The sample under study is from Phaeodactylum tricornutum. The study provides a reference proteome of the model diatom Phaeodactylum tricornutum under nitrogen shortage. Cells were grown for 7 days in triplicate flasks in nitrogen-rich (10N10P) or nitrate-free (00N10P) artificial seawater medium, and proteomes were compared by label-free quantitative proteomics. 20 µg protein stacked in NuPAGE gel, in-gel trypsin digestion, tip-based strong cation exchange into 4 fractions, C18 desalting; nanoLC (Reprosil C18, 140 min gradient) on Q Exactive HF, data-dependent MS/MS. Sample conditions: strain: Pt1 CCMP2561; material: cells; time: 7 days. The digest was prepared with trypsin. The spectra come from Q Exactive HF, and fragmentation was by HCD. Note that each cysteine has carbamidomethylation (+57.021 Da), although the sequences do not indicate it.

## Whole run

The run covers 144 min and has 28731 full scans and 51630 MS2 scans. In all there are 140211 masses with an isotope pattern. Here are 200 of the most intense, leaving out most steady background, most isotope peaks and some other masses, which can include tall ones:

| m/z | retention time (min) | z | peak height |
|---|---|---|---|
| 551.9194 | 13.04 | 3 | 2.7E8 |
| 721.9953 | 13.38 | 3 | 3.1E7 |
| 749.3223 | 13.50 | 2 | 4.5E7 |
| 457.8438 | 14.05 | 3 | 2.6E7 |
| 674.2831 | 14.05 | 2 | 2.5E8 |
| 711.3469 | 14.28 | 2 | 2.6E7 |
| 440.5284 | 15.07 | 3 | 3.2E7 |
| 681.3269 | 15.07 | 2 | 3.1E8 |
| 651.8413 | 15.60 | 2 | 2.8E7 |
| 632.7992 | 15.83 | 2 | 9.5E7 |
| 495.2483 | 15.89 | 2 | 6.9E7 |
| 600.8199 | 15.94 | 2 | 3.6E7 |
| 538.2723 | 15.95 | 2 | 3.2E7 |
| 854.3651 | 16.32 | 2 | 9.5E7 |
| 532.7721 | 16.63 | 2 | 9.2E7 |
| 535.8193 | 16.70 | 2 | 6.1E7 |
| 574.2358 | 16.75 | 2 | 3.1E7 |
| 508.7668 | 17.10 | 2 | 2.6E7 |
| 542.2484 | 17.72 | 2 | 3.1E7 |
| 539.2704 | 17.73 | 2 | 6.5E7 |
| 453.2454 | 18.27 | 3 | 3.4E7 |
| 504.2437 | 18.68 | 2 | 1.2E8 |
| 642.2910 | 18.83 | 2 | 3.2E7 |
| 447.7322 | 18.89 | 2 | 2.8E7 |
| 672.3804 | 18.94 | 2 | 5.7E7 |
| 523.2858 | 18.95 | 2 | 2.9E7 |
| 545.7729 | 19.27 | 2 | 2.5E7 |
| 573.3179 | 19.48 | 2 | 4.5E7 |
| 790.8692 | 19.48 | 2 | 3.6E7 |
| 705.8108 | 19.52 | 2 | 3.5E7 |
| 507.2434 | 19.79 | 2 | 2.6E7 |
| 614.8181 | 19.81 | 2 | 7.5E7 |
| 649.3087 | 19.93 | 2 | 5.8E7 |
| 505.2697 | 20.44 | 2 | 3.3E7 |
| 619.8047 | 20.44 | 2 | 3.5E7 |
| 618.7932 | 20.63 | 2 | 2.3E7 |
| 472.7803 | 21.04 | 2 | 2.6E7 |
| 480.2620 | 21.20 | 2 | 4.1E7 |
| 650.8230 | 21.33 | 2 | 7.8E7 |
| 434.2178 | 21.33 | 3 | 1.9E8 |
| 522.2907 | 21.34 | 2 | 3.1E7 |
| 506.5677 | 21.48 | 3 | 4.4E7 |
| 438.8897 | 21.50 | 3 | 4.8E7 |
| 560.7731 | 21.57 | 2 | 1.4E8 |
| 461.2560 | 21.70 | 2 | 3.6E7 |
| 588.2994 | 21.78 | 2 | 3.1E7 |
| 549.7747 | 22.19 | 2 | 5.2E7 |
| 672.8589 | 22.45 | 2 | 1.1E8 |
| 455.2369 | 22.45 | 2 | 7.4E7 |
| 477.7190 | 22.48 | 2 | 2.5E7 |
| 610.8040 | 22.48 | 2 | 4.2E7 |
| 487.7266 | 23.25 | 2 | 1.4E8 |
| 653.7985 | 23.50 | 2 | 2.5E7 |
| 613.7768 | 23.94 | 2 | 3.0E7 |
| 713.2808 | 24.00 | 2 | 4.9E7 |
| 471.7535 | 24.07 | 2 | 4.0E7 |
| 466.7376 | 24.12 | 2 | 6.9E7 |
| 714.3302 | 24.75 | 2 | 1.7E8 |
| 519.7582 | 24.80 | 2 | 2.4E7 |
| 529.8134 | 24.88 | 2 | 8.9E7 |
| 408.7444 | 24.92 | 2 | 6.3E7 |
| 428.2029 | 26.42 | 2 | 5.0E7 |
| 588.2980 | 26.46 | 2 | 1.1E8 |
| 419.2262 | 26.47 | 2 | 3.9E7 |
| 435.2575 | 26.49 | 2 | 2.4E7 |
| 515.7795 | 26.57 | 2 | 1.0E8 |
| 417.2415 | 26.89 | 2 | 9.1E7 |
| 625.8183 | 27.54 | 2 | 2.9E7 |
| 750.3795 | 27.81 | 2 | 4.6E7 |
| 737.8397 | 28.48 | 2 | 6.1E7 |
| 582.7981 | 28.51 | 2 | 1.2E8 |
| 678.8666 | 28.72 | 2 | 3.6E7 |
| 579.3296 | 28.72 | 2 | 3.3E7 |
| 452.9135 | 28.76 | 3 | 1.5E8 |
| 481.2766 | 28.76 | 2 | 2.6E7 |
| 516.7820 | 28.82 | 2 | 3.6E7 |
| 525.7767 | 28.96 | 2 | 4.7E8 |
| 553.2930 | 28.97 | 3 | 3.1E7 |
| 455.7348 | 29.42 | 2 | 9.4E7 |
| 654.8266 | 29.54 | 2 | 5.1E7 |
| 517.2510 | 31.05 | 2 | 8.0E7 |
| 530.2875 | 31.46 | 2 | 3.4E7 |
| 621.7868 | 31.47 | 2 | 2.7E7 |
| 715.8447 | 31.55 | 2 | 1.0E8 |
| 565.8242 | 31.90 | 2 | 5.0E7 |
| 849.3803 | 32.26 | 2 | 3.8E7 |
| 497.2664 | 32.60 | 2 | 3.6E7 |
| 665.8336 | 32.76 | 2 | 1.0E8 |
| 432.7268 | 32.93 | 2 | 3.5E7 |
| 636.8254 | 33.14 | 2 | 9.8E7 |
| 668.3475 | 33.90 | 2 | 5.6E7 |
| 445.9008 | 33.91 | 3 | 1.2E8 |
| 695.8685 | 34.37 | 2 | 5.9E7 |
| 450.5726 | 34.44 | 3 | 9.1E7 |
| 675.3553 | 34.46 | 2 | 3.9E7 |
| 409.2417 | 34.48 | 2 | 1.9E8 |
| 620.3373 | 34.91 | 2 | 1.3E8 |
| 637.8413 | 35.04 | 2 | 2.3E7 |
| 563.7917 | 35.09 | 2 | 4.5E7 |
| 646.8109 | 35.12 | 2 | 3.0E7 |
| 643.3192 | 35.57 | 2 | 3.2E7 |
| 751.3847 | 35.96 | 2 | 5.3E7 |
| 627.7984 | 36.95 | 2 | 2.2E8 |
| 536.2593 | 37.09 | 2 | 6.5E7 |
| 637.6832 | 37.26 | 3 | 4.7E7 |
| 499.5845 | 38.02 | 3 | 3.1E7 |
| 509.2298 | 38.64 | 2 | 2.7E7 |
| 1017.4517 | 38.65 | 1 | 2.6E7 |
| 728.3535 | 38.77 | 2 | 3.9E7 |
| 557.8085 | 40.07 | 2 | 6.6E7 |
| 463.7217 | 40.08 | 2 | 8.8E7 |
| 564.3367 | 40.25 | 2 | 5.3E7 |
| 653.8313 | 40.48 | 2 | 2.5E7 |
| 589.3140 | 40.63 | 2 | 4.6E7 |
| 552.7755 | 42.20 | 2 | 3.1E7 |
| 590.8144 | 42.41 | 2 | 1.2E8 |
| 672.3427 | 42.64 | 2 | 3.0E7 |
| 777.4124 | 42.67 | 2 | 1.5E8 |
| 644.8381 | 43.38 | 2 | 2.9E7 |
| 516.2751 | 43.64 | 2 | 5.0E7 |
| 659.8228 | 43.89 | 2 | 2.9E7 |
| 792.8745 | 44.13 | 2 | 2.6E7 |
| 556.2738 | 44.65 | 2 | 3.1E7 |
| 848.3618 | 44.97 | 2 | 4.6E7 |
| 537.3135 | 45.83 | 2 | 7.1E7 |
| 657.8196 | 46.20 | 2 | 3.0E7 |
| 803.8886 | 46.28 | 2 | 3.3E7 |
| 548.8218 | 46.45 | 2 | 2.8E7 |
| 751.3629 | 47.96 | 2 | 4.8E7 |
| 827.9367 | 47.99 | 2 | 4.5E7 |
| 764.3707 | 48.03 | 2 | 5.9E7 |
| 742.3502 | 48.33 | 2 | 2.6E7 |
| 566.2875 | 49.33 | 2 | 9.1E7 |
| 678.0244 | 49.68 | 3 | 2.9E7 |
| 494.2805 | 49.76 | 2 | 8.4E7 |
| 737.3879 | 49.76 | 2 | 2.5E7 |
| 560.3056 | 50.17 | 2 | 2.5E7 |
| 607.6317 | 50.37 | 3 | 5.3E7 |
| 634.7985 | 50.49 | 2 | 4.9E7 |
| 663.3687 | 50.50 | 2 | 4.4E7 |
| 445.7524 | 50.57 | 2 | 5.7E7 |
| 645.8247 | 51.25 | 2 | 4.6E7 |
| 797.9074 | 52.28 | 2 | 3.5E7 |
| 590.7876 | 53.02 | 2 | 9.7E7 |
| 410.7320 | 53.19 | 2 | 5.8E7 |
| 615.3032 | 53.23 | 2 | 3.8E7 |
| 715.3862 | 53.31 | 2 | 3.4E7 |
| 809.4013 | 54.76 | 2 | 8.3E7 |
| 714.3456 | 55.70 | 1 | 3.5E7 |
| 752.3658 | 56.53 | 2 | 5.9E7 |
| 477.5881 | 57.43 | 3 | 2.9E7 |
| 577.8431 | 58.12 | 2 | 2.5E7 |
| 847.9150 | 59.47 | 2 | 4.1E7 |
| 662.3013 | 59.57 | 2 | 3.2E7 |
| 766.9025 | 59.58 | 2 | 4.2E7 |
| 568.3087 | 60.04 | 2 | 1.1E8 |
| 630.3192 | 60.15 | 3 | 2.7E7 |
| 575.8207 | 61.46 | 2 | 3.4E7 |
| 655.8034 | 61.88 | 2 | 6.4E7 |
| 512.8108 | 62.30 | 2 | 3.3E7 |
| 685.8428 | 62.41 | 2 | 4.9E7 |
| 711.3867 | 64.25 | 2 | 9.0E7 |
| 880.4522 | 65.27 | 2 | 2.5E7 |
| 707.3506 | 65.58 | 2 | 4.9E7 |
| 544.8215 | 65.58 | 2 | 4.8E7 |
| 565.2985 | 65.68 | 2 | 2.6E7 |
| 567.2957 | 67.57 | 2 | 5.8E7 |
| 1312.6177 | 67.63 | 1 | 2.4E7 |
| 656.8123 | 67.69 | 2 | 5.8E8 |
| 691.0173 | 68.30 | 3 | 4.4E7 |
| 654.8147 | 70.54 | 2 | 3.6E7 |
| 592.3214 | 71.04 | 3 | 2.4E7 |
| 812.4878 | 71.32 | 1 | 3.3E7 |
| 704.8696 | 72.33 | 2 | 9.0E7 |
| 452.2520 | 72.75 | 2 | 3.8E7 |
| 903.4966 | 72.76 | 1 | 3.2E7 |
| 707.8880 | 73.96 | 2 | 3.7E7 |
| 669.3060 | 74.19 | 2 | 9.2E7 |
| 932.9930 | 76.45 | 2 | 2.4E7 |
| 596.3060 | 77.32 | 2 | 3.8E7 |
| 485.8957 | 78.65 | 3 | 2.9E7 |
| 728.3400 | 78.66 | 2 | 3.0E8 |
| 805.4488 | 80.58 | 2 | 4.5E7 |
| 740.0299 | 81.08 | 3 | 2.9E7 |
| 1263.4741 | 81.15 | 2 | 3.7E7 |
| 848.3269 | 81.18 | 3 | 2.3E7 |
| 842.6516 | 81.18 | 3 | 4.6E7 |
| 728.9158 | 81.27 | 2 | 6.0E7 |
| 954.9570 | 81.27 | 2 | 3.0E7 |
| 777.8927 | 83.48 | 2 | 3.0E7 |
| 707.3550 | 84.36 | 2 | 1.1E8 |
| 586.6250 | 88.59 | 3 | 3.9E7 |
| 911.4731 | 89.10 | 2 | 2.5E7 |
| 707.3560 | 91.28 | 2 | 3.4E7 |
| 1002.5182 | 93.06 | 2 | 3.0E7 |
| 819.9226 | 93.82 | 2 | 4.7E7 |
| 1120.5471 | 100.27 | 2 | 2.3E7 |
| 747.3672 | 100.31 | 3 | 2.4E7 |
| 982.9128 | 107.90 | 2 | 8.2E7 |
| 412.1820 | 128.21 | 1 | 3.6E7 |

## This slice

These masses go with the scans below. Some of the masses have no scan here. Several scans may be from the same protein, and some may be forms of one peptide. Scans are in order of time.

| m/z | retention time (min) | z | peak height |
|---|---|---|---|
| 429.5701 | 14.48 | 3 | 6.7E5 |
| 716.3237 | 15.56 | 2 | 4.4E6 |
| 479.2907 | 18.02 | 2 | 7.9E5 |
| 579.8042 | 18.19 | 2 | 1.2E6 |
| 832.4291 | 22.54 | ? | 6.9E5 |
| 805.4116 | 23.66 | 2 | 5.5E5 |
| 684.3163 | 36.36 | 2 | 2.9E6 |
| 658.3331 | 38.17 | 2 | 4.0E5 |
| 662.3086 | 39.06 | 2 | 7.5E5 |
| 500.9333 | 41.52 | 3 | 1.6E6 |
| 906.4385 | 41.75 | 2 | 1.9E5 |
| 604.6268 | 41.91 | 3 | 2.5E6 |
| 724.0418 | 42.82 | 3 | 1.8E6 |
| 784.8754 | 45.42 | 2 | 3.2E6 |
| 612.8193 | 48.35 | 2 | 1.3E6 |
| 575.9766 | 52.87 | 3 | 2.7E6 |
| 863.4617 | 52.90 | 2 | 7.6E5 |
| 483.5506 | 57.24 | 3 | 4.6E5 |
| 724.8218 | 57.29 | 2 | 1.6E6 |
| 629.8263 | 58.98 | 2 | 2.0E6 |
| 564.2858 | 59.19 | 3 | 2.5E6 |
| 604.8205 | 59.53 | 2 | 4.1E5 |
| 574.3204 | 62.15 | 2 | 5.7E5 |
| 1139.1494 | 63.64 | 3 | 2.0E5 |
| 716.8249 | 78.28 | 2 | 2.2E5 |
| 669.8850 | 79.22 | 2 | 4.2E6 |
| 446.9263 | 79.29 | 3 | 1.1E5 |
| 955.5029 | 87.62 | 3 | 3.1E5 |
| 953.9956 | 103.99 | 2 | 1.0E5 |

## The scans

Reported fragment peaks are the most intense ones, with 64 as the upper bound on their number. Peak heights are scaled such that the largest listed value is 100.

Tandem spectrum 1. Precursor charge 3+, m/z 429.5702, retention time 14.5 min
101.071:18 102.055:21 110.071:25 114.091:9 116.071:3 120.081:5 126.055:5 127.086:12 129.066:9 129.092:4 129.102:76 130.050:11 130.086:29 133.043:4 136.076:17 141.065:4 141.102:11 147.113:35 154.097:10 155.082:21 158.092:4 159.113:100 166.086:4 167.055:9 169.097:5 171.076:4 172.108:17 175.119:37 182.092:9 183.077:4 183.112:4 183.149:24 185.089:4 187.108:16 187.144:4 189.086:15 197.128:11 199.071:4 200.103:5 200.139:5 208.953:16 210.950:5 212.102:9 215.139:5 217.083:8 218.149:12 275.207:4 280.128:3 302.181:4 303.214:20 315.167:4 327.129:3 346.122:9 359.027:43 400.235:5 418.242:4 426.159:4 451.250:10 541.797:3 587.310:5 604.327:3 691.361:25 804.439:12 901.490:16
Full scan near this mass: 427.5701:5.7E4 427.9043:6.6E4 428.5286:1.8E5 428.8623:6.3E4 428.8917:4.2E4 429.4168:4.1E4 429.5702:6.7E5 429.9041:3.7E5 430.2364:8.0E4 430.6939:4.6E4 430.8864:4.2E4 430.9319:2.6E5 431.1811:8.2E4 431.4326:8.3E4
Interpretation: SVQAPISEEAKK (confident)
Protein: Heat shock protein Hsp70 (HSP70F, B7GE61)
Labelled peaks: imm(Q) (101.07), imm(E) (102.06), y1-H2O+ (129.10), y1-NH3+ (130.09), y1+ (147.11), a2+ (159.11), b2-H2O+ (169.10), b2+ (187.11), y2+ (275.21), b3+ (315.17), int. SEE (346.12), y8++ (451.25), y10-H2O++ (541.80), y5-NH3+ (587.31), y5+ (604.33), y6+ (691.36), y7+ (804.44), y8+ (901.49)

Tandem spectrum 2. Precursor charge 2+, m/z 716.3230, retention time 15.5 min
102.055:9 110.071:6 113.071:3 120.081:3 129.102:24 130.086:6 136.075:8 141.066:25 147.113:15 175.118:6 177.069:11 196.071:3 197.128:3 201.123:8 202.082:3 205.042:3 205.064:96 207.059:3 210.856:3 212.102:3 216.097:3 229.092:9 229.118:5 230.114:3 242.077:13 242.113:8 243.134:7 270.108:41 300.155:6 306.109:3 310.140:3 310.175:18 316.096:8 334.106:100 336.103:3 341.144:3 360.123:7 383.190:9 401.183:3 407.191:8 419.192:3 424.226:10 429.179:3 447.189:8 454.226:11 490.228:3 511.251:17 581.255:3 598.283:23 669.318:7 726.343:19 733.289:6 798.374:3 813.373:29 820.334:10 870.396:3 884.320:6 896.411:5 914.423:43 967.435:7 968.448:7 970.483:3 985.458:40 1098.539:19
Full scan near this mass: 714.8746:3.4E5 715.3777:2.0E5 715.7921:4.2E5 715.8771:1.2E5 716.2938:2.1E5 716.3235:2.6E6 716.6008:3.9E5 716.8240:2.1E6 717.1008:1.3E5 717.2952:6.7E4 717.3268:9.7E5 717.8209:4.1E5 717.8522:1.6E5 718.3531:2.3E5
Interpretation: M(+15.99)GELATSGASSNYK (confident)
Protein: Heat shock protein Hsp70 (HSP70F, B7GE61)
Labelled peaks: imm(E) (102.06), y1-H2O+ (129.10), y1-NH3+ (130.09), imm(Y) (136.08), b2-CH4SO+ (141.07), y1+ (147.11), a2+ (177.07), int. SN (202.08), b2+ (205.06), int. SGA (216.10), int. EL (243.13), b3-CH4SO+ (270.11), int. GEL (300.16), a3+ (306.11), y2+ (310.18), b3-H2O+ (316.10), b3+ (334.11), b4-CH4SO+ (383.19), y8++ (407.19), a4+ (419.19), b4-H2O+ (429.18), b4+ (447.19), y4+ (511.25), y5-NH3+ (581.26), y5+ (598.28), y6+ (669.32), y7+ (726.34), y8+ (813.37), y9-H2O+ (896.41), y9+ (914.42), y10+ (985.46), y11+ (1098.54)

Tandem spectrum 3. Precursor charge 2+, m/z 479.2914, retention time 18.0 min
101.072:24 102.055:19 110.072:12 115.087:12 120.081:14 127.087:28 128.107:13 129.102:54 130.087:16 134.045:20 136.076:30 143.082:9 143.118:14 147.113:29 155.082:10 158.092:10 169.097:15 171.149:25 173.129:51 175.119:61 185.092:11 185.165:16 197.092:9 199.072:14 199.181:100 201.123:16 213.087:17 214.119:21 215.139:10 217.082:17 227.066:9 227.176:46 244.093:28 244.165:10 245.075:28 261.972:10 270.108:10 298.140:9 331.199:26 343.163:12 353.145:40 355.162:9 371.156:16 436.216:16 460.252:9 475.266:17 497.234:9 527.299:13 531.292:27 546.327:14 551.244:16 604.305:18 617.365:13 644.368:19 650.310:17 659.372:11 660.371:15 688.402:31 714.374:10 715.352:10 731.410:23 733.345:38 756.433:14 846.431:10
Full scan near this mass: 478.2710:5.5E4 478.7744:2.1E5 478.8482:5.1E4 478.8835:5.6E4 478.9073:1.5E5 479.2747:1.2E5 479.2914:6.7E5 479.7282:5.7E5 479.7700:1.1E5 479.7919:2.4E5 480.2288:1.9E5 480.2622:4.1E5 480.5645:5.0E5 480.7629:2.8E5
Interpretation: LLAAAEK(+43.01)AK (doubtful)
Protein: Heat shock protein Hsp70 (HSP70F, B7GE61), if the peptide is right
Labelled peaks: imm(E) (102.06), y1-H2O+ (129.10), y1-NH3+ (130.09), y1+ (147.11), a2+ (199.18), y2-NH3+ (201.12), b2+ (227.18), y6+ (660.37), y7-NH3+ (714.37), y7+ (731.41)

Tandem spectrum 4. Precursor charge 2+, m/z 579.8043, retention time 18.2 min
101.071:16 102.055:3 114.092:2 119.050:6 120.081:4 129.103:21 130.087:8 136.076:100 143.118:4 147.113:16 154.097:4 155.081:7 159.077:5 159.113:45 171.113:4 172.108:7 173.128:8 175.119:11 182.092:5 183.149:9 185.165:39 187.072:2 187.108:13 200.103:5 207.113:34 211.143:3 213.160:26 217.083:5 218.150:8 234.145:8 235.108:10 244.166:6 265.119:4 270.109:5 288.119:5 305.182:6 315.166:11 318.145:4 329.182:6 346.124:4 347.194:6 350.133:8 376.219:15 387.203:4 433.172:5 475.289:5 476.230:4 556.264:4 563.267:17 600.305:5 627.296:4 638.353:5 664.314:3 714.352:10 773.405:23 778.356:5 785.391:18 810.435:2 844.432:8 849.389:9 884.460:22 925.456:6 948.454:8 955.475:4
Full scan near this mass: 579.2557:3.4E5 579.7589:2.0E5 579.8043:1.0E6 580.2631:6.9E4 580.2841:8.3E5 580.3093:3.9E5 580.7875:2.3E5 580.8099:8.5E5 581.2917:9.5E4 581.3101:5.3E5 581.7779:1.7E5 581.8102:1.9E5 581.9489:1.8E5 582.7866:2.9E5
Compared with scan 1, the neutral mass is about 128.09 Da lighter. Recurring here: scan 1's b2+, b3+ and y1+. Moved by the same mass, divided by the ion's charge: that scan's y5+ to 476.23 (y4+ here), y6+ to 563.27 (y5+ here), y8+ to 773.41 (y7+ here), y8++ to 387.20 (y7++ here).
Interpretation: SVQAPISEEAK (confident)
Protein: Heat shock protein Hsp70 (HSP70F, B7GE61)
Labelled peaks: imm(Q) (101.07), imm(E) (102.06), y1-H2O+ (129.10), y1-NH3+ (130.09), y1+ (147.11), a2+ (159.11), b2+ (187.11), y2+ (218.15), b3+ (315.17), y3-H2O+ (329.18), int. SEE (346.12), y3+ (347.19), y7++ (387.20), y4+ (476.23), int. PISEE (556.26), y5+ (563.27), int. PISEEA (627.30), y7+ (773.41), y9-NH3+ (955.48)

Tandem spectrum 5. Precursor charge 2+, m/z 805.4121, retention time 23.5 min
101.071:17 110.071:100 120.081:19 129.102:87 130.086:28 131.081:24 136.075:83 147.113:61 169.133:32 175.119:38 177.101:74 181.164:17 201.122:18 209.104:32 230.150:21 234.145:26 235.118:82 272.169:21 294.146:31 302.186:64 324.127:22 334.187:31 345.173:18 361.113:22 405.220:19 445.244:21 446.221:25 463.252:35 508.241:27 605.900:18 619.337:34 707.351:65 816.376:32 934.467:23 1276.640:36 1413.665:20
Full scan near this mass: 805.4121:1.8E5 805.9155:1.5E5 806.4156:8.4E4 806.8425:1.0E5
Interpretation: VPHADGVDSIGVQTSK (confident)
Protein: Heat shock protein Hsp70 (HSP70F, B7GE61)
Labelled peaks: imm(Q) (101.07), imm(H) (110.07), y1-H2O+ (129.10), y1-NH3+ (130.09), y1+ (147.11), a2+ (169.13), int. SI (201.12), int. HA (209.10), y2+ (234.15), int. PH (235.12), int. HAD (324.13), b3+ (334.19), b4+ (405.22), y4-H2O+ (445.24), y4-NH3+ (446.22), y4+ (463.25), y6+ (619.34), y14++ (707.35), y9+ (934.47), y13+ (1276.64)

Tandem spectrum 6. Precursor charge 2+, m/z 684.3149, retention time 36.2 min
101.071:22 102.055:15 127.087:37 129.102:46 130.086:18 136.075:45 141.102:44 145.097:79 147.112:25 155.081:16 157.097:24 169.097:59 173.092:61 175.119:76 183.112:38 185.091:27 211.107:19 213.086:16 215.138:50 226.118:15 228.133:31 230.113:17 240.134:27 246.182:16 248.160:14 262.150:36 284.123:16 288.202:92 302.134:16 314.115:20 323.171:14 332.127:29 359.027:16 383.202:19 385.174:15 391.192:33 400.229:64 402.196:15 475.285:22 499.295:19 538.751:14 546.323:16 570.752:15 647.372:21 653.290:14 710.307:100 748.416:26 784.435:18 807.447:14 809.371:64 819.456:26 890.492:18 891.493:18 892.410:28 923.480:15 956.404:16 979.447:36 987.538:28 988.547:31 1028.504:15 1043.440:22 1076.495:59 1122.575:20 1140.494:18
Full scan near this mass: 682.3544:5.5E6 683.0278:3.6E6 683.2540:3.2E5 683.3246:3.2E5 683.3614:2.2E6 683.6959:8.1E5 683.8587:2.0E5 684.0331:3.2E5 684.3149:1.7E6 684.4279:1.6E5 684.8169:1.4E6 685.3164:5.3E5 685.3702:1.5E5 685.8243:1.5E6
Interpretation: LNPSM(+15.99)VGFDESR (confident)
Protein: Heat shock protein Hsp70 (HSP70F, B7GE61)
Labelled peaks: imm(E) (102.06), y1+ (175.12), b2-NH3+ (211.11), b2+ (228.13), y2+ (262.15), int. PSM(+15.99)-H2O (314.12), int. PSM(+15.99) (332.13), y3+ (391.19), y10-CH4SO++ (538.75), y10++ (570.75), y5+ (653.29), y6+ (710.31), y7+ (809.37), y8-CH4SO+ (892.41), y8+ (956.40), y9-CH4SO+ (979.45), y9+ (1043.44), y10-CH4SO+ (1076.50), y10+ (1140.49)

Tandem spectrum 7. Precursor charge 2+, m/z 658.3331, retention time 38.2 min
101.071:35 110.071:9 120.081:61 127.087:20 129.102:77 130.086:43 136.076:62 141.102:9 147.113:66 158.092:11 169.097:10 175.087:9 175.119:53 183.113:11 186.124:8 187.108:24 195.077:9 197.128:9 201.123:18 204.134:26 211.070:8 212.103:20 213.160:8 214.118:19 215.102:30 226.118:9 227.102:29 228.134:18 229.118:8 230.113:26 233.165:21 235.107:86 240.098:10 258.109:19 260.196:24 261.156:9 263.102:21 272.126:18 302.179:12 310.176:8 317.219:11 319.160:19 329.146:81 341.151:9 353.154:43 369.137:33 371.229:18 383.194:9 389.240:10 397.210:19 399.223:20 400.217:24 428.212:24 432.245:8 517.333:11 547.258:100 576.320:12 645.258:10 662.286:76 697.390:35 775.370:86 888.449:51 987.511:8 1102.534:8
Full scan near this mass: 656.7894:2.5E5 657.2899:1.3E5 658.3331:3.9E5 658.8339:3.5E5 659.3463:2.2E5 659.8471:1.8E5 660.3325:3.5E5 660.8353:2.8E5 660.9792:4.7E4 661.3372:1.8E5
Interpretation: GGVDVILN(+0.98)GNSNR (confident)
Protein: Heat shock protein Hsp70 (HSP70F, B7GE61)
Labelled peaks: y1-NH3+ (158.09), y1+ (175.12), a3+ (186.12), b3+ (214.12), int. GVD (272.13), b4+ (329.15), int. ILN(+0.98)G (399.22), a5+ (400.22), b5+ (428.21), y5+ (547.26), y6-NH3+ (645.26), y6+ (662.29), y7+ (775.37), y8+ (888.45), y9+ (987.51), y10+ (1102.53)

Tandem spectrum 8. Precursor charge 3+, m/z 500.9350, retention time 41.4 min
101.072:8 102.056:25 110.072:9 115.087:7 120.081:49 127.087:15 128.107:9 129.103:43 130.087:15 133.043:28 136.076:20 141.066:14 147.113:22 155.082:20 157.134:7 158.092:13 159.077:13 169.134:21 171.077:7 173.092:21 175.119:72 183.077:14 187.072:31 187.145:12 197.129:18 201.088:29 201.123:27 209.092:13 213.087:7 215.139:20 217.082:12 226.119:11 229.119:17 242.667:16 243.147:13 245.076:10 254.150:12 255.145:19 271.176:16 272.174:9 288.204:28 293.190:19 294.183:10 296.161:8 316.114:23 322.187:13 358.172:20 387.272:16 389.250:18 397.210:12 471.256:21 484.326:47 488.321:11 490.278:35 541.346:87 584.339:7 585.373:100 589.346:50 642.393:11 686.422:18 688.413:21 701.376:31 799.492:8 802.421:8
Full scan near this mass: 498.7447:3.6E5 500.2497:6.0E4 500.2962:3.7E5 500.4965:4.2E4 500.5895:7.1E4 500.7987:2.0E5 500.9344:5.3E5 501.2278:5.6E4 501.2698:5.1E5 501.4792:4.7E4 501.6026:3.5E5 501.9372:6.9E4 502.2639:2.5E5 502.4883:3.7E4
Interpretation: NKDLIDTCGPVLR (confident)
Protein: Heat shock protein Hsp70 (HSP70F, B7GE61)
Labelled peaks: imm(C(cam)) (133.04), y1-NH3+ (158.09), b3-NH3++ (171.08), y1+ (175.12), b2-NH3+ (226.12), y4++ (242.67), b2+ (243.15), int. GPV (254.15), y5++ (271.18), y2+ (288.20), b3+ (358.17), y3+ (387.27), b4+ (471.26), y4+ (484.33), y5+ (541.35), b5+ (584.34), y6+ (701.38), y7+ (802.42)
Apparently also in the isolation window: EALTPVTLR (2+, m/z 500.30): b2+ (201.09), y3+ (389.25), y4+ (488.32), y5+ (585.37), y6+ (686.42)

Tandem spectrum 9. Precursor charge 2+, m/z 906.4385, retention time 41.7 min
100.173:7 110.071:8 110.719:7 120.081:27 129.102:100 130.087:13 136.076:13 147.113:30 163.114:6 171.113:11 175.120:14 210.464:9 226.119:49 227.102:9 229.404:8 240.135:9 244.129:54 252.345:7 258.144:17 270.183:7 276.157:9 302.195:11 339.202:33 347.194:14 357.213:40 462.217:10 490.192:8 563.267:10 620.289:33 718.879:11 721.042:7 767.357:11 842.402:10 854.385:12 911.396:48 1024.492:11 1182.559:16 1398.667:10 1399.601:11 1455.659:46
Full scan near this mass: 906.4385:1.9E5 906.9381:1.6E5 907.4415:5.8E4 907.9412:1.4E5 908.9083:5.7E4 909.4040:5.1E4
Interpretation: DKIGSESALGSFGTDAEK (confident)
Protein: Heat shock protein Hsp70 (HSP70F, B7GE61)
Labelled peaks: imm(F) (120.08), y1-H2O+ (129.10), y1-NH3+ (130.09), y1+ (147.11), int. IG (171.11), b2-H2O+ (226.12), b2-NH3+ (227.10), b2+ (244.13), y2-H2O+ (258.14), y2+ (276.16), b3-H2O+ (339.20), y3+ (347.19), b3+ (357.21), y4+ (462.22), y5+ (563.27), y6+ (620.29), y7+ (767.36), y8+ (854.39), y9+ (911.40), y10+ (1024.49), y12+ (1182.56), y15+ (1455.66)

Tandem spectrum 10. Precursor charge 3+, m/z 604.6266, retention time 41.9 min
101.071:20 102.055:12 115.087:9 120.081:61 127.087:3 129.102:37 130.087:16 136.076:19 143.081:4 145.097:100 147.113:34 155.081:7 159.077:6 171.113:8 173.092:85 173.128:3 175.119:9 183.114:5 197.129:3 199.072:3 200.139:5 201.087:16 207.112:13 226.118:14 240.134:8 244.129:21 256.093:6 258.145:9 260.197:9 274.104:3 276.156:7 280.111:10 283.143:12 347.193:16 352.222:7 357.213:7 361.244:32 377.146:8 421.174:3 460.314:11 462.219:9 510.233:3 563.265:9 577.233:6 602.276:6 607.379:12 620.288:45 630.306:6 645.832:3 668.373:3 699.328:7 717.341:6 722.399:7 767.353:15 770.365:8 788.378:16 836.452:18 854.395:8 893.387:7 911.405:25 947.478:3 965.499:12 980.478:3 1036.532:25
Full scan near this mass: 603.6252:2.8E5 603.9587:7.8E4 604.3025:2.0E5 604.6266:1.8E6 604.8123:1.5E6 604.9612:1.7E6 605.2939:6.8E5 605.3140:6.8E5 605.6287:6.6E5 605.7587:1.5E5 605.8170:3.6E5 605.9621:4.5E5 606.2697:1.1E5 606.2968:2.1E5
The same neutral mass as scan 9, at another charge and at about the same time. Shared peaks include scan 9's y2+, y3+, y4+, y5+, y6+, y7+, y8+ and y9+.
Interpretation: DKIGSESALGSFGTDAEK (confident)
Protein: Heat shock protein Hsp70 (HSP70F, B7GE61)
Labelled peaks: imm(E) (102.06), imm(F) (120.08), y1-H2O+ (129.10), y1-NH3+ (130.09), y1+ (147.11), b2-H2O+ (226.12), b2+ (244.13), int. GSE-H2O (256.09), y2-H2O+ (258.15), int. GSE (274.10), y2+ (276.16), y3+ (347.19), b3+ (357.21), int. FGTD (421.17), y4+ (462.22), y5+ (563.27), y6-H2O+ (602.28), y6+ (620.29), b6+ (630.31), b7-H2O+ (699.33), b7+ (717.34), y7+ (767.35), b8-H2O+ (770.37), b8+ (788.38), y8+ (854.40), y9+ (911.41)
Apparently also in the isolation window: TAAENDFVTLK (2+, m/z 604.81): b2+ (173.09), y2+ (260.20), y3+ (361.24), y4+ (460.31), y5+ (607.38), y7+ (836.45), y8+ (965.50), y9+ (1036.53)

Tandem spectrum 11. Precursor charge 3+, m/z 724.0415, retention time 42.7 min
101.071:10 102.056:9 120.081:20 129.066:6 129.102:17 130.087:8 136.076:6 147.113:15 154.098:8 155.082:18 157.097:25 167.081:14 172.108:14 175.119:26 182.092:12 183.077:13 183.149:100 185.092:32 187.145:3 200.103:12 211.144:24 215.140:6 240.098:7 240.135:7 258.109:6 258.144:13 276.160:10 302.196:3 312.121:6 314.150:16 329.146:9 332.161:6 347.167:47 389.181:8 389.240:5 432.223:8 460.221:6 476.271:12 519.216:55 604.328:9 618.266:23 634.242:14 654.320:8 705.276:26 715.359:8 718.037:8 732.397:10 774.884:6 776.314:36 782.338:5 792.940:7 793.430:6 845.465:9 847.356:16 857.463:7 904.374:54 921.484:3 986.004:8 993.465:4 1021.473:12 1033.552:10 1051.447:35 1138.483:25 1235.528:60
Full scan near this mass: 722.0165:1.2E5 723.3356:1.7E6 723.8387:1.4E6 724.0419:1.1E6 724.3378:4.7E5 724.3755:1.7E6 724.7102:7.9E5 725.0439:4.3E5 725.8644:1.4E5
Interpretation: QAEQEGRPAAVSTLQQSLEK (confident)
Protein: Heat shock protein Hsp70 (HSP70F, B7GE61)
Labelled peaks: a1+ (101.07), imm(E) (102.06), y1-H2O+ (129.10), y1-NH3+ (130.09), y1+ (147.11), a2+ (172.11), b2-H2O+ (182.09), b2-NH3+ (183.08), b2+ (200.10), int. PAA (240.14), y2-H2O+ (258.14), b3-NH3+ (312.12), b3+ (329.15), y3+ (389.24), y4+ (476.27), y5+ (604.33), b13-H2O++ (654.32), y6-NH3+ (715.36), p-H2O+++ (718.04), y6+ (732.40), b15-H2O++ (774.88), b7-NH3+ (782.34), y15++ (792.94), y7+ (845.47), y16++ (857.46), y17++ (921.48), y18++ (986.00), b10-NH3+ (1021.47), y9+ (1033.55)

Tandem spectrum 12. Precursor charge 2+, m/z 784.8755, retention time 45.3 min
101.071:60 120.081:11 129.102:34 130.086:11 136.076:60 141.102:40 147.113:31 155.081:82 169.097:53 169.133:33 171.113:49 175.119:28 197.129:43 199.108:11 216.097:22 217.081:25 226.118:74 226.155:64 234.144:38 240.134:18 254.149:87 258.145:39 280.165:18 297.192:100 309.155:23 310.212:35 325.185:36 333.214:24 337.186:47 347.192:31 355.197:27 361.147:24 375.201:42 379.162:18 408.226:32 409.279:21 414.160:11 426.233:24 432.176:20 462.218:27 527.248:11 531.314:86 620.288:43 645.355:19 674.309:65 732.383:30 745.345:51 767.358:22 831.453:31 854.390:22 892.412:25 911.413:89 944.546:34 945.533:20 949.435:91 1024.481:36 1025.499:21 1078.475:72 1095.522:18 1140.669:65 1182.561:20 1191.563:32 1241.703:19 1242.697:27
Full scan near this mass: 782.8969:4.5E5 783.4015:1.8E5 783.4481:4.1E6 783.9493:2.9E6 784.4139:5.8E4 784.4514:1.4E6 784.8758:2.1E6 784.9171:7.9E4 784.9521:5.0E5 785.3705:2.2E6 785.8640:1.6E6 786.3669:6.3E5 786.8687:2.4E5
Compared with scan 10, the neutral mass is about 243.12 Da lighter. The peaks in common include scan 10's y1+, y3+, y4+, y6+, y7+, y8+ and y9+.
Interpretation: IGSESALGSFGTDAEK (confident)
Protein: Heat shock protein Hsp70 (HSP70F, B7GE61)
Labelled peaks: imm(F) (120.08), y1-H2O+ (129.10), y1-NH3+ (130.09), y1+ (147.11), b2+ (171.11), b3-H2O+ (240.13), b3+ (258.15), y3+ (347.19), y4+ (462.22), b6-H2O+ (527.25), y6+ (620.29), y7+ (767.36), y8+ (854.39), y9+ (911.41), y11+ (1095.52), y12+ (1182.56)
Apparently also in the isolation window: APGVTPVIVSNPTVSK (2+, m/z 783.45): b2+ (169.10), b3+ (226.12), y2+ (234.14), b4+ (325.19), y3+ (333.21), b5+ (426.23), y5+ (531.31), y6+ (645.36), y7+ (732.38), y8+ (831.45), y9+ (944.55), y12+ (1241.70)

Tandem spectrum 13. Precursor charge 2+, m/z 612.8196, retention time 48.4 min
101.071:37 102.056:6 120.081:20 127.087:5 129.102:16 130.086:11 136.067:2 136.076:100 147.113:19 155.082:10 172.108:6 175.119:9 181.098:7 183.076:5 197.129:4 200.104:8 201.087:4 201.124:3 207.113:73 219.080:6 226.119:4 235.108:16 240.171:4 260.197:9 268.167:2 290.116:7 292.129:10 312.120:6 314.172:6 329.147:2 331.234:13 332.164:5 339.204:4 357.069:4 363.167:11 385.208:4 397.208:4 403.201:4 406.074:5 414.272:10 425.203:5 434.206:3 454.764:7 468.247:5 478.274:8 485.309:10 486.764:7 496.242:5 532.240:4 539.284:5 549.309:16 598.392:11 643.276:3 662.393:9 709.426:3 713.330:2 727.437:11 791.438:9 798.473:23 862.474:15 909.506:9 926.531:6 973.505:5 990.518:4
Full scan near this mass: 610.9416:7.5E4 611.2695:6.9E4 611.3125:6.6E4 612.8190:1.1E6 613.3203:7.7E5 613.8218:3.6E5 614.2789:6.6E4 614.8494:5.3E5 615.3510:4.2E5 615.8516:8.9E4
Interpretation: AYQAELAM(+15.99)ALK (confident)
Protein: Heat shock protein Hsp70 (HSP70F, B7GE61)
Labelled peaks: imm(Q) (101.07), imm(E) (102.06), y1-H2O+ (129.10), y1-NH3+ (130.09), imm(Y) (136.08), y1+ (147.11), int. QA-CO (172.11), int. AE-H2O (183.08), int. QA (200.10), int. AE (201.09), a2+ (207.11), int. AM(+15.99) (219.08), b2+ (235.11), y2+ (260.20), int. AM(+15.99)A (290.12), int. YQ (292.13), int. AEL (314.17), int. QAE (329.15), y3+ (331.23), int. LAM(+15.99) (332.16), b3+ (363.17), int. AELA (385.21), int. LAM(+15.99)A (403.20), y4-CH4SO+ (414.27), b4+ (434.21), y4+ (478.27), y5-CH4SO+ (485.31), y9-H2O++ (486.76), y5+ (549.31), y6-CH4SO+ (598.39), y6+ (662.39), y7-CH4SO+ (727.44), y7+ (791.44), y8-CH4SO+ (798.47), y8+ (862.47), y9-CH4SO+ (926.53), y9-NH3+ (973.51), y9+ (990.52)

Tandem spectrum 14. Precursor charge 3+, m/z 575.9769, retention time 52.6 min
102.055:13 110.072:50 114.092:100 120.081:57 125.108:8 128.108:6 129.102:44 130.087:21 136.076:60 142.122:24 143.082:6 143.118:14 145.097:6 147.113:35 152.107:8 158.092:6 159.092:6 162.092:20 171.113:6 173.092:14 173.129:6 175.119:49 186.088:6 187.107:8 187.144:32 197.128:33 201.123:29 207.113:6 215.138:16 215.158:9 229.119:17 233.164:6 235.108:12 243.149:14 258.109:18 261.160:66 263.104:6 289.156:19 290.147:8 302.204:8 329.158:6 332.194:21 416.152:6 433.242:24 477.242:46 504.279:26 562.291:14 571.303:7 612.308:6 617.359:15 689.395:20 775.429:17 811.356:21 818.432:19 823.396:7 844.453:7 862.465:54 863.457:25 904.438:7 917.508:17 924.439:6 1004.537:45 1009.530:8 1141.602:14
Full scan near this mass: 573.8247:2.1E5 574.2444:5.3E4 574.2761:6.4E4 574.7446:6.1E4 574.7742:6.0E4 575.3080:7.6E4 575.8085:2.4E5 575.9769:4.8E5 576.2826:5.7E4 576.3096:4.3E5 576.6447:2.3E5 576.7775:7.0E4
Interpretation: LTAADLHSVEIVGGSTR (confident)
Protein: Heat shock protein Hsp70 (HSP70F, B7GE61)
Labelled peaks: imm(E) (102.06), imm(H) (110.07), y1-NH3+ (158.09), y1+ (175.12), a2+ (187.14), b2-H2O+ (197.13), b2+ (215.14), int. AAD (258.11), y5+ (477.24), y11-H2O++ (562.29), y11++ (571.30), y7+ (689.40), y8+ (818.43), p++ (863.46), y9+ (917.51), y10+ (1004.54), y11+ (1141.60)

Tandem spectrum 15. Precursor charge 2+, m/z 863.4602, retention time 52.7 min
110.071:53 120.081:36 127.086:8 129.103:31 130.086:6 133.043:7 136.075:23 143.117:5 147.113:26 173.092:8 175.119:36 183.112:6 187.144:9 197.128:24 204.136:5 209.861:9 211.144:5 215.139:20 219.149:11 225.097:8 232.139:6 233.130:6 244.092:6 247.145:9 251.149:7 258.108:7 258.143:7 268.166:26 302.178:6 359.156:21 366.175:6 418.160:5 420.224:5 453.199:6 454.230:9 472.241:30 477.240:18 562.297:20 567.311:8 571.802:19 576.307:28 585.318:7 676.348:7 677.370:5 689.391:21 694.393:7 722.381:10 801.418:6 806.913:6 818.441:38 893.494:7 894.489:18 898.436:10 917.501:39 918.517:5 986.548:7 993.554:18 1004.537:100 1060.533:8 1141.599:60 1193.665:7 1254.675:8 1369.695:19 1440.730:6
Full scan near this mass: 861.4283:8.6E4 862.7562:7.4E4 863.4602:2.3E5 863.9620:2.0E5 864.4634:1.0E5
The same neutral mass as scan 14, at another charge and at about the same time. Shared peaks include scan 14's b2+, y1+, y5+, y7+, y8+, y9+, y10+ and y11+.
Interpretation: LTAADLHSVEIVGGSTR (confident)
Protein: Heat shock protein Hsp70 (HSP70F, B7GE61)
Labelled peaks: imm(H) (110.07), int. TA (173.09), y1+ (175.12), a2+ (187.14), b2-H2O+ (197.13), b2+ (215.14), int. HS (225.10), int. LH (251.15), int. AAD (258.11), b3-H2O+ (268.17), int. TAAD (359.16), int. DLH (366.18), y4+ (420.22), b5-H2O+ (454.23), b5+ (472.24), y5+ (477.24), y11-H2O++ (562.30), b6-H2O+ (567.31), y6+ (576.31), b6+ (585.32), y13-H2O++ (676.35), y7+ (689.39), b7+ (722.38), y8-NH3+ (801.42), y16++ (806.91), y8+ (818.44), y9+ (917.50), y10+ (1004.54), y11+ (1141.60), y12+ (1254.68), y13+ (1369.70), y14+ (1440.73)

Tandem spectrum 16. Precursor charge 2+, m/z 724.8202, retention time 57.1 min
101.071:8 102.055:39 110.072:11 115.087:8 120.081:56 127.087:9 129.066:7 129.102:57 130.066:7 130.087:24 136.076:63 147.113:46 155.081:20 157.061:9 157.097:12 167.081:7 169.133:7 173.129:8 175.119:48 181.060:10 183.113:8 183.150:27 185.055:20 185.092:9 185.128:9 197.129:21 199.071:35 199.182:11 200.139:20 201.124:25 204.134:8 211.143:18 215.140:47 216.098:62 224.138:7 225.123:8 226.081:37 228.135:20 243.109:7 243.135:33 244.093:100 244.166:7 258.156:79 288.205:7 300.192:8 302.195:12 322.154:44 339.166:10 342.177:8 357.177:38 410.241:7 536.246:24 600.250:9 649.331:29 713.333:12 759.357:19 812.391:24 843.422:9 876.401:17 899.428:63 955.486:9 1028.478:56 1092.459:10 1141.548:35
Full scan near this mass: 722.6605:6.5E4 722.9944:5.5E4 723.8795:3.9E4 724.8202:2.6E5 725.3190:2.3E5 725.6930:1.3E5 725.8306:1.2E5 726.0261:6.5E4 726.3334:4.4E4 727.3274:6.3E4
Interpretation: NELESYIYDM(+15.99)R (confident)
Protein: Heat shock protein Hsp70 (HSP70F, B7GE61)
Labelled peaks: imm(E) (102.06), imm(Y) (136.08), y1+ (175.12), a2+ (216.10), b2-H2O+ (226.08), b2+ (244.09), y2-CH4SO+ (258.16), y2+ (322.15), b3-H2O+ (339.17), b3+ (357.18), y4-CH4SO+ (536.25), y4+ (600.25), y5-CH4SO+ (649.33), y5+ (713.33), y6-CH4SO+ (812.39), y6+ (876.40), y7-CH4SO+ (899.43), y8+ (1092.46), y9-CH4SO+ (1141.55)

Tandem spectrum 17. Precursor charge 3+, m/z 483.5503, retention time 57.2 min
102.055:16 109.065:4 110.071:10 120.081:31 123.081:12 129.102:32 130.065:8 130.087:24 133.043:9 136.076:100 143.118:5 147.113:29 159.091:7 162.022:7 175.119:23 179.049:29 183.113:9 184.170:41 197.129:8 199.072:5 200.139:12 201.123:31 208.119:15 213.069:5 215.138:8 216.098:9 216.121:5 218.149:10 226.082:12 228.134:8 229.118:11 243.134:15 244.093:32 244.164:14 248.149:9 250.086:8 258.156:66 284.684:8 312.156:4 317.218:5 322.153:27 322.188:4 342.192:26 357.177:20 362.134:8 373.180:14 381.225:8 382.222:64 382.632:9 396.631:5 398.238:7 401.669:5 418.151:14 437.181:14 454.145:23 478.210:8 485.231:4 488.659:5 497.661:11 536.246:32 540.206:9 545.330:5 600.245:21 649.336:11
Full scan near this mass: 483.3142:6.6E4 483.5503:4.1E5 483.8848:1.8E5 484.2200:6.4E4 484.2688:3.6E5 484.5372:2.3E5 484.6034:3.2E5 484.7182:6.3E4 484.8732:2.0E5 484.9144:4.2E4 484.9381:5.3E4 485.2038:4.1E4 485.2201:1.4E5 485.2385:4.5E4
Same neutral mass as scan 16, at another charge and at about the same time. Recurring here: that scan's b2+, b3+, y1+, y2+ and y4+.
Interpretation: NELESYIYDM(+15.99)R (confident)
Protein: Heat shock protein Hsp70 (HSP70F, B7GE61)
Labelled peaks: imm(E) (102.06), imm(Y) (136.08), y1+ (175.12), a2+ (216.10), b2-H2O+ (226.08), b2+ (244.09), y2-CH4SO+ (258.16), y2+ (322.15), b3+ (357.18), y3-CH4SO+ (373.18), y3+ (437.18), y4-CH4SO+ (536.25), y4+ (600.25)

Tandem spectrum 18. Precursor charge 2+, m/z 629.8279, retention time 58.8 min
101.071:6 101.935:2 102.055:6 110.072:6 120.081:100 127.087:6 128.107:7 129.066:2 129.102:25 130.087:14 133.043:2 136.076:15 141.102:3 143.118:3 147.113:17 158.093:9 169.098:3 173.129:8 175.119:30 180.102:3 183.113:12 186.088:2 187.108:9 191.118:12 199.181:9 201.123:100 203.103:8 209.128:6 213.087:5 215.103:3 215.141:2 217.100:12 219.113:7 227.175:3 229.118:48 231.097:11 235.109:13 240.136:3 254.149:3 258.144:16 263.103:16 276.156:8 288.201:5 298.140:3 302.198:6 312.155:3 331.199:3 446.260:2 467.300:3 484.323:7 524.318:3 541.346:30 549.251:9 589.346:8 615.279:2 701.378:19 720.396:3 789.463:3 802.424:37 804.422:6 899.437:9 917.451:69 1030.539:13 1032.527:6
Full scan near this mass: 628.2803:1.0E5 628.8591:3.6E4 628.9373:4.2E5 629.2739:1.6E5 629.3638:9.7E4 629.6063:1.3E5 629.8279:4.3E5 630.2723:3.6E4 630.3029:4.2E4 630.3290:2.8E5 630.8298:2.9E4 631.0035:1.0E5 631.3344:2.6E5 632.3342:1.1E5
Compared with scan 8, the neutral mass is about 242.14 Da lighter. The peaks in common include scan 8's y1+, y2+, y4+, y5+, y6+ and y7+. Moved by the same mass: that scan's b4+ to 229.12 (b2+ here).
Interpretation: DLIDTCGPVLR (confident)
Protein: Heat shock protein Hsp70 (HSP70F, B7GE61)
Labelled peaks: imm(C(cam)) (133.04), y1-NH3+ (158.09), y1+ (175.12), int. LI-CO (199.18), a2+ (201.12), int. LI (227.18), b2+ (229.12), int. GPV (254.15), y2+ (288.20), y4-NH3+ (467.30), y4+ (484.32), y5-NH3+ (524.32), y5+ (541.35), y6+ (701.38), y7+ (802.42), y8-H2O+ (899.44), y8+ (917.45), y9+ (1030.54)

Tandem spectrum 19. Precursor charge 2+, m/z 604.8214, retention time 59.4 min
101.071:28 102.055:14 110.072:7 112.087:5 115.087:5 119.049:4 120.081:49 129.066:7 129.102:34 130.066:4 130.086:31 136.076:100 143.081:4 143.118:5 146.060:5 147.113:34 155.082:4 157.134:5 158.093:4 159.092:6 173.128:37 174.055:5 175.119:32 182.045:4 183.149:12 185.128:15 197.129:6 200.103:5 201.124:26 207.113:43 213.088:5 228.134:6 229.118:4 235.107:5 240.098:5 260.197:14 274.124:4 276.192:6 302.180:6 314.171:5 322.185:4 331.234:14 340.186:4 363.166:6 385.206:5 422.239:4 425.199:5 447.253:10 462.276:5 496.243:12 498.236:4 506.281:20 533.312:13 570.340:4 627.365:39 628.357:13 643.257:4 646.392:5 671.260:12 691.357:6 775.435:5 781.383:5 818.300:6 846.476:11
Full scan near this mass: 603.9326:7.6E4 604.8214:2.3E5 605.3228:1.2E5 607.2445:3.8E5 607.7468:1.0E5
Compared with scan 13, this peptide measures about 16.00 Da lighter. Shared peaks include scan 13's b2+, b3+, y1+, y2+ and y3+. Moved by the same mass: scan 13's y4+ to 462.28, y5+ to 533.31, y6+ to 646.39, y7+ to 775.44, y8+ to 846.48.
Interpretation: AYQAELAMALK (confident)
Protein: Heat shock protein Hsp70 (HSP70F, B7GE61)
Labelled peaks: imm(Q) (101.07), imm(E) (102.06), y1-H2O+ (129.10), y1-NH3+ (130.09), imm(Y) (136.08), y1+ (147.11), a2+ (207.11), b2+ (235.11), y2+ (260.20), int. AMA (274.12), int. AEL (314.17), y3+ (331.23), b3+ (363.17), int. AELA (385.21), y4+ (462.28), y5+ (533.31), y6+ (646.39), y7+ (775.44), y8+ (846.48)

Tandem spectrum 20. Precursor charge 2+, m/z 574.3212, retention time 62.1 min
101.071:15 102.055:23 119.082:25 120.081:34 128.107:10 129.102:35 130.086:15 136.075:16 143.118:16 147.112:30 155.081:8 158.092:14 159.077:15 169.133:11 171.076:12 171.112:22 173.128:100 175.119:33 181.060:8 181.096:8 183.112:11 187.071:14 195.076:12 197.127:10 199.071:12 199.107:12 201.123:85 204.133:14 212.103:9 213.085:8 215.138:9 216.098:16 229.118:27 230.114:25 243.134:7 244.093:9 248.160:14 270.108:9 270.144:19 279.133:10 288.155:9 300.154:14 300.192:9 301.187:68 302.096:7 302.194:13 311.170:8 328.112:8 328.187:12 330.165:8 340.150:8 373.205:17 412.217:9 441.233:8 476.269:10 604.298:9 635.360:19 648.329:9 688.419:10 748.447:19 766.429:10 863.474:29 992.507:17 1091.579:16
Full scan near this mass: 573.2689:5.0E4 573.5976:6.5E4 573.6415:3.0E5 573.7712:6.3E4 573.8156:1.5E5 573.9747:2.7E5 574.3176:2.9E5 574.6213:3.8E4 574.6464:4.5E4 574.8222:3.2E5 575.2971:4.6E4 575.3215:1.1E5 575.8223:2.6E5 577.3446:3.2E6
Interpretation: TVSLVAFEPGK (confident)
Protein: Heat shock protein Hsp70 (HSP70F, B7GE61)
Labelled peaks: imm(E) (102.06), imm(F) (120.08), y1-H2O+ (129.10), y1-NH3+ (130.09), y1+ (147.11), a2+ (173.13), b2-H2O+ (183.11), b2+ (201.12), y2+ (204.13), b3-H2O+ (270.14), b3+ (288.16), int. VSL (300.19), y3+ (301.19), y4-H2O+ (412.22), y6+ (648.33)

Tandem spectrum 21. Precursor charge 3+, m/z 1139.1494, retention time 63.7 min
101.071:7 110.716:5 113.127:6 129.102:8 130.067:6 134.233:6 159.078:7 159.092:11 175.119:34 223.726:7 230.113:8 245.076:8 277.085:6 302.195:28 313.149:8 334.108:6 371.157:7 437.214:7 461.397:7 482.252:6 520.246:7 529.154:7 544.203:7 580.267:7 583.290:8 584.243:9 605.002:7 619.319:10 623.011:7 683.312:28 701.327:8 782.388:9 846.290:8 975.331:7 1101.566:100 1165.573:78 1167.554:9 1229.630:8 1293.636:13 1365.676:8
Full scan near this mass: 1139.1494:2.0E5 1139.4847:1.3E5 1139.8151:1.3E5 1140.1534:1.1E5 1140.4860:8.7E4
Interpretation: WDEDANDEAQGM(+15.99)EVDATTGAQPTNAVVM(+15.99)FDR (fairly confident)
Protein: Heat shock protein Hsp70 (HSP70F, B7GE61)
Labelled peaks: imm(Q) (101.07), imm(W) (159.09), y1+ (175.12), int. TGA (230.11), int. PTN (313.15), int. GM(+15.99)E (334.11), y3+ (437.21), y10++ (583.29), y4+ (584.24), y5-CH4SO+ (619.32), y5+ (683.31), y6+ (782.39), b7+ (846.29), b8+ (975.33), y10-CH4SO+ (1101.57), y10+ (1165.57), y11-CH4SO+ (1229.63), y11+ (1293.64)

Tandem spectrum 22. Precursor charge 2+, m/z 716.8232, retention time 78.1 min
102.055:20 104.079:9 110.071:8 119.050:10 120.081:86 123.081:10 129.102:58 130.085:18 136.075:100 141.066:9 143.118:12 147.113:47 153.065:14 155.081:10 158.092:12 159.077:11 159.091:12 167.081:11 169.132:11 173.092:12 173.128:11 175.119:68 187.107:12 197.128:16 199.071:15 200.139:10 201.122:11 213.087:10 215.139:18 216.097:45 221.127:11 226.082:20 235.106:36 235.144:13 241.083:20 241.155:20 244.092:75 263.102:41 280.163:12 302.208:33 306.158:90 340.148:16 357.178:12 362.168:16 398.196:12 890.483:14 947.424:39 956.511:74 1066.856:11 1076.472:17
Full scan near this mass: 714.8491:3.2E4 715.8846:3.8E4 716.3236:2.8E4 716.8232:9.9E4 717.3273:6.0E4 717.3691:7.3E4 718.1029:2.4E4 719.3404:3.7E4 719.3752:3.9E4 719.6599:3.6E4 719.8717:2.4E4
Relative to scan 16, this peptide measures about 15.99 Da lighter. The peaks in common include scan 16's b2+, b3+ and y1+. Moved by the same mass: scan 16's y2+ to 306.16, y8+ to 1076.47.
Interpretation: NELESYIYDMR (confident)
Protein: Heat shock protein Hsp70 (HSP70F, B7GE61)
Labelled peaks: imm(E) (102.06), imm(Y) (136.08), y1-NH3+ (158.09), y1+ (175.12), a2+ (216.10), b2-H2O+ (226.08), b2+ (244.09), y2+ (306.16), b3-NH3+ (340.15), b3+ (357.18), y7+ (947.42), y8+ (1076.47)

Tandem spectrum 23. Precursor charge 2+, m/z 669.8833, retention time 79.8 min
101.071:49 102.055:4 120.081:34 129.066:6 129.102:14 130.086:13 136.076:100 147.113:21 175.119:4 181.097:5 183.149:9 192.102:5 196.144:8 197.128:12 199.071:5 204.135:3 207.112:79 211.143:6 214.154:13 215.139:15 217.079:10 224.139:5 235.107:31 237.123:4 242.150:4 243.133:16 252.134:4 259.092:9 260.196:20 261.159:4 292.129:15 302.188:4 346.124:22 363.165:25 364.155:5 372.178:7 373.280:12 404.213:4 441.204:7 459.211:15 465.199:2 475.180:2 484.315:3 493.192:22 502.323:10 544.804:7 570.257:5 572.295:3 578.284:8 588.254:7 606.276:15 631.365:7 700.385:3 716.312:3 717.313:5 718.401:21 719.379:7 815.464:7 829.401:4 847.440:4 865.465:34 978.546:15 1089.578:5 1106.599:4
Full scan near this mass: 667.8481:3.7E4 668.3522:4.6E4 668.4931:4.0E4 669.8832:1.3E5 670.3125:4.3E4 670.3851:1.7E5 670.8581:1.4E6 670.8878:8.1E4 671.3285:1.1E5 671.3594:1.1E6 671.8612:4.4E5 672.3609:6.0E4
Interpretation: LEAPIVQALAEGK (fairly confident)
Protein: Heat shock protein Hsp70 (HSP70F, B7GE61)
Labelled peaks: imm(Q) (101.07), imm(E) (102.06), y1-H2O+ (129.10), y1-NH3+ (130.09), y1+ (147.11), y2+ (204.14), a2+ (215.14), b2+ (243.13), y4+ (404.21), y8+ (815.46)
Apparently also in the isolation window: AYQIFSEEILK (2+, m/z 670.86): b2+ (235.11), y2+ (260.20), b3+ (363.17), y3+ (373.28), y4+ (502.32), y5+ (631.37), y6+ (718.40), y7+ (865.47), y8+ (978.55)

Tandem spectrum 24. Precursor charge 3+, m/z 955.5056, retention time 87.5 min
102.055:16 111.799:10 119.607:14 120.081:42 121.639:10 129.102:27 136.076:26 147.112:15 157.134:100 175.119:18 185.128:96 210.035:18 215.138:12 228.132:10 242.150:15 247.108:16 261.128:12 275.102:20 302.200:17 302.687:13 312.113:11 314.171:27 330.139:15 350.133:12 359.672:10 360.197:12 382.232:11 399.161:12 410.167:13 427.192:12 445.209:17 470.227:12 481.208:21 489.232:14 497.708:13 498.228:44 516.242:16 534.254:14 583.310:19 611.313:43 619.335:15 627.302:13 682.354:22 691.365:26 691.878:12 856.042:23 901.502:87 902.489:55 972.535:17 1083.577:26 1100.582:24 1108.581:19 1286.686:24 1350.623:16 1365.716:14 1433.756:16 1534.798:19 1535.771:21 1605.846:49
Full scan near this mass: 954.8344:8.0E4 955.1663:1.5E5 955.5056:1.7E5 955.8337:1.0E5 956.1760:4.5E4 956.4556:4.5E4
Interpretation: ALEYGLPASGNAIATFSVQAPISEEAKK isolated at M+2 (fairly confident)
Protein: Heat shock protein Hsp70 (HSP70F, B7GE61)
Labelled peaks: imm(E) (102.06), imm(F) (120.08), y1-H2O+ (129.10), imm(Y) (136.08), y1+ (147.11), a2+ (157.13), b2+ (185.13), int. VQ (228.13), b3+ (314.17), int. ASGN (330.14), int. EYG (350.13), int. PASGN (427.19), int. PASGNA (498.23), b5-H2O+ (516.24), b5+ (534.25), int. PISEEA (627.30), y6+ (691.37), y8+ (901.50), y9+ (972.54), y10-NH3+ (1083.58), y10+ (1100.58), y22++ (1108.58), y12+ (1286.69), y13+ (1433.76), y14+ (1534.80), y15+ (1605.85)

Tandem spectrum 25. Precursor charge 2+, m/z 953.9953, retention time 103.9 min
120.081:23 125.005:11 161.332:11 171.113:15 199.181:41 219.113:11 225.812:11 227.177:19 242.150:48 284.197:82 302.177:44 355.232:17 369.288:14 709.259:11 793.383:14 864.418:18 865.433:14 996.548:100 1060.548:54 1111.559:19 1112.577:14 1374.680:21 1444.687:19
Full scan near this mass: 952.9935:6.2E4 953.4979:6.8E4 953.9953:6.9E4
Interpretation: LIGLAFDDPVATLEM(+15.99)QR isolated at M+2 (fairly confident)
Protein: Heat shock protein Hsp70 (HSP70F, B7GE61)
Labelled peaks: imm(F) (120.08), int. IG (171.11), a2+ (199.18), int. AF (219.11), b2+ (227.18), int. GLA (242.15), b3+ (284.20), int. IGLA (355.23), y6+ (793.38), y7+ (864.42), y9-CH4SO+ (996.55), y9+ (1060.55), b11+ (1112.58)

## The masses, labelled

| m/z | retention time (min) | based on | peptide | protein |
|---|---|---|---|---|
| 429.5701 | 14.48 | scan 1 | SVQAPISEEAKK | HSP70F |
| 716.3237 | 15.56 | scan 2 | M(+15.99)GELATSGASSNYK | HSP70F |
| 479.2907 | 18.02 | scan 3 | LLAAAEK(+43.01)AK (only a guess) | HSP70F, if the peptide is right |
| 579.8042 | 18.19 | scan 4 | SVQAPISEEAK | HSP70F |
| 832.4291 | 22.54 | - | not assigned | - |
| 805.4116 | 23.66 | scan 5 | VPHADGVDSIGVQTSK | HSP70F |
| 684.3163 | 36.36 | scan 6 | LNPSM(+15.99)VGFDESR | HSP70F |
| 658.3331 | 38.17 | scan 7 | GGVDVILN(+0.98)GNSNR | HSP70F |
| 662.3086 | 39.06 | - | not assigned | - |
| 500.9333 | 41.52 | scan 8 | NKDLIDTCGPVLR | HSP70F |
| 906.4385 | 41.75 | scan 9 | DKIGSESALGSFGTDAEK | HSP70F |
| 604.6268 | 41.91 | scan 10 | DKIGSESALGSFGTDAEK | HSP70F |
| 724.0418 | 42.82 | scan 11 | QAEQEGRPAAVSTLQQSLEK | HSP70F |
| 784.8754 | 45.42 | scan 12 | IGSESALGSFGTDAEK | HSP70F |
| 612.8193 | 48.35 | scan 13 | AYQAELAM(+15.99)ALK | HSP70F |
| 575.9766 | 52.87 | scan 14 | LTAADLHSVEIVGGSTR | HSP70F |
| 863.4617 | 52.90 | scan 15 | LTAADLHSVEIVGGSTR | HSP70F |
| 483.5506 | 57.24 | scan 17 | NELESYIYDM(+15.99)R | HSP70F |
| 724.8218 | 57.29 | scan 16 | NELESYIYDM(+15.99)R | HSP70F |
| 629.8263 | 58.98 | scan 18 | DLIDTCGPVLR | HSP70F |
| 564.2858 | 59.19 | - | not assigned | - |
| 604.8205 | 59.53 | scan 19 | AYQAELAMALK | HSP70F |
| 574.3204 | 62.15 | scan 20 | TVSLVAFEPGK | HSP70F |
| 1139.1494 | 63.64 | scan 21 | WDEDANDEAQGM(+15.99)EVDATTGAQPTNAVVM(+15.99)FDR | HSP70F |
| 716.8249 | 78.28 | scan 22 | NELESYIYDMR | HSP70F |
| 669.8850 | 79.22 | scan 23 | LEAPIVQALAEGK | HSP70F |
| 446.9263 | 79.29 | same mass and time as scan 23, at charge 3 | LEAPIVQALAEGK | HSP70F |
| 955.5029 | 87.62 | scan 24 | ALEYGLPASGNAIATFSVQAPISEEAKK isolated at M+2 | HSP70F |
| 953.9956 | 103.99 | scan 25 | LIGLAFDDPVATLEM(+15.99)QR isolated at M+2 | HSP70F |

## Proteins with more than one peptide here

- Scans 1, 2, 4, 5, 6, 7, 8, 9, 10, 11, 12, 13, 14, 15, 16, 17, 18, 19, 20, 21, 22, 23, 24 and 25: 19 peptides of Heat shock protein Hsp70 (HSP70F, B7GE61). These scans cover residues 22-46, 48-61, 70-86, 94-109, 229-239, 342-371, 440-470, 499-526, 603-613, 625-653, 697-716 and 779-791 of its 841 residues. Scan 3 may belong here too.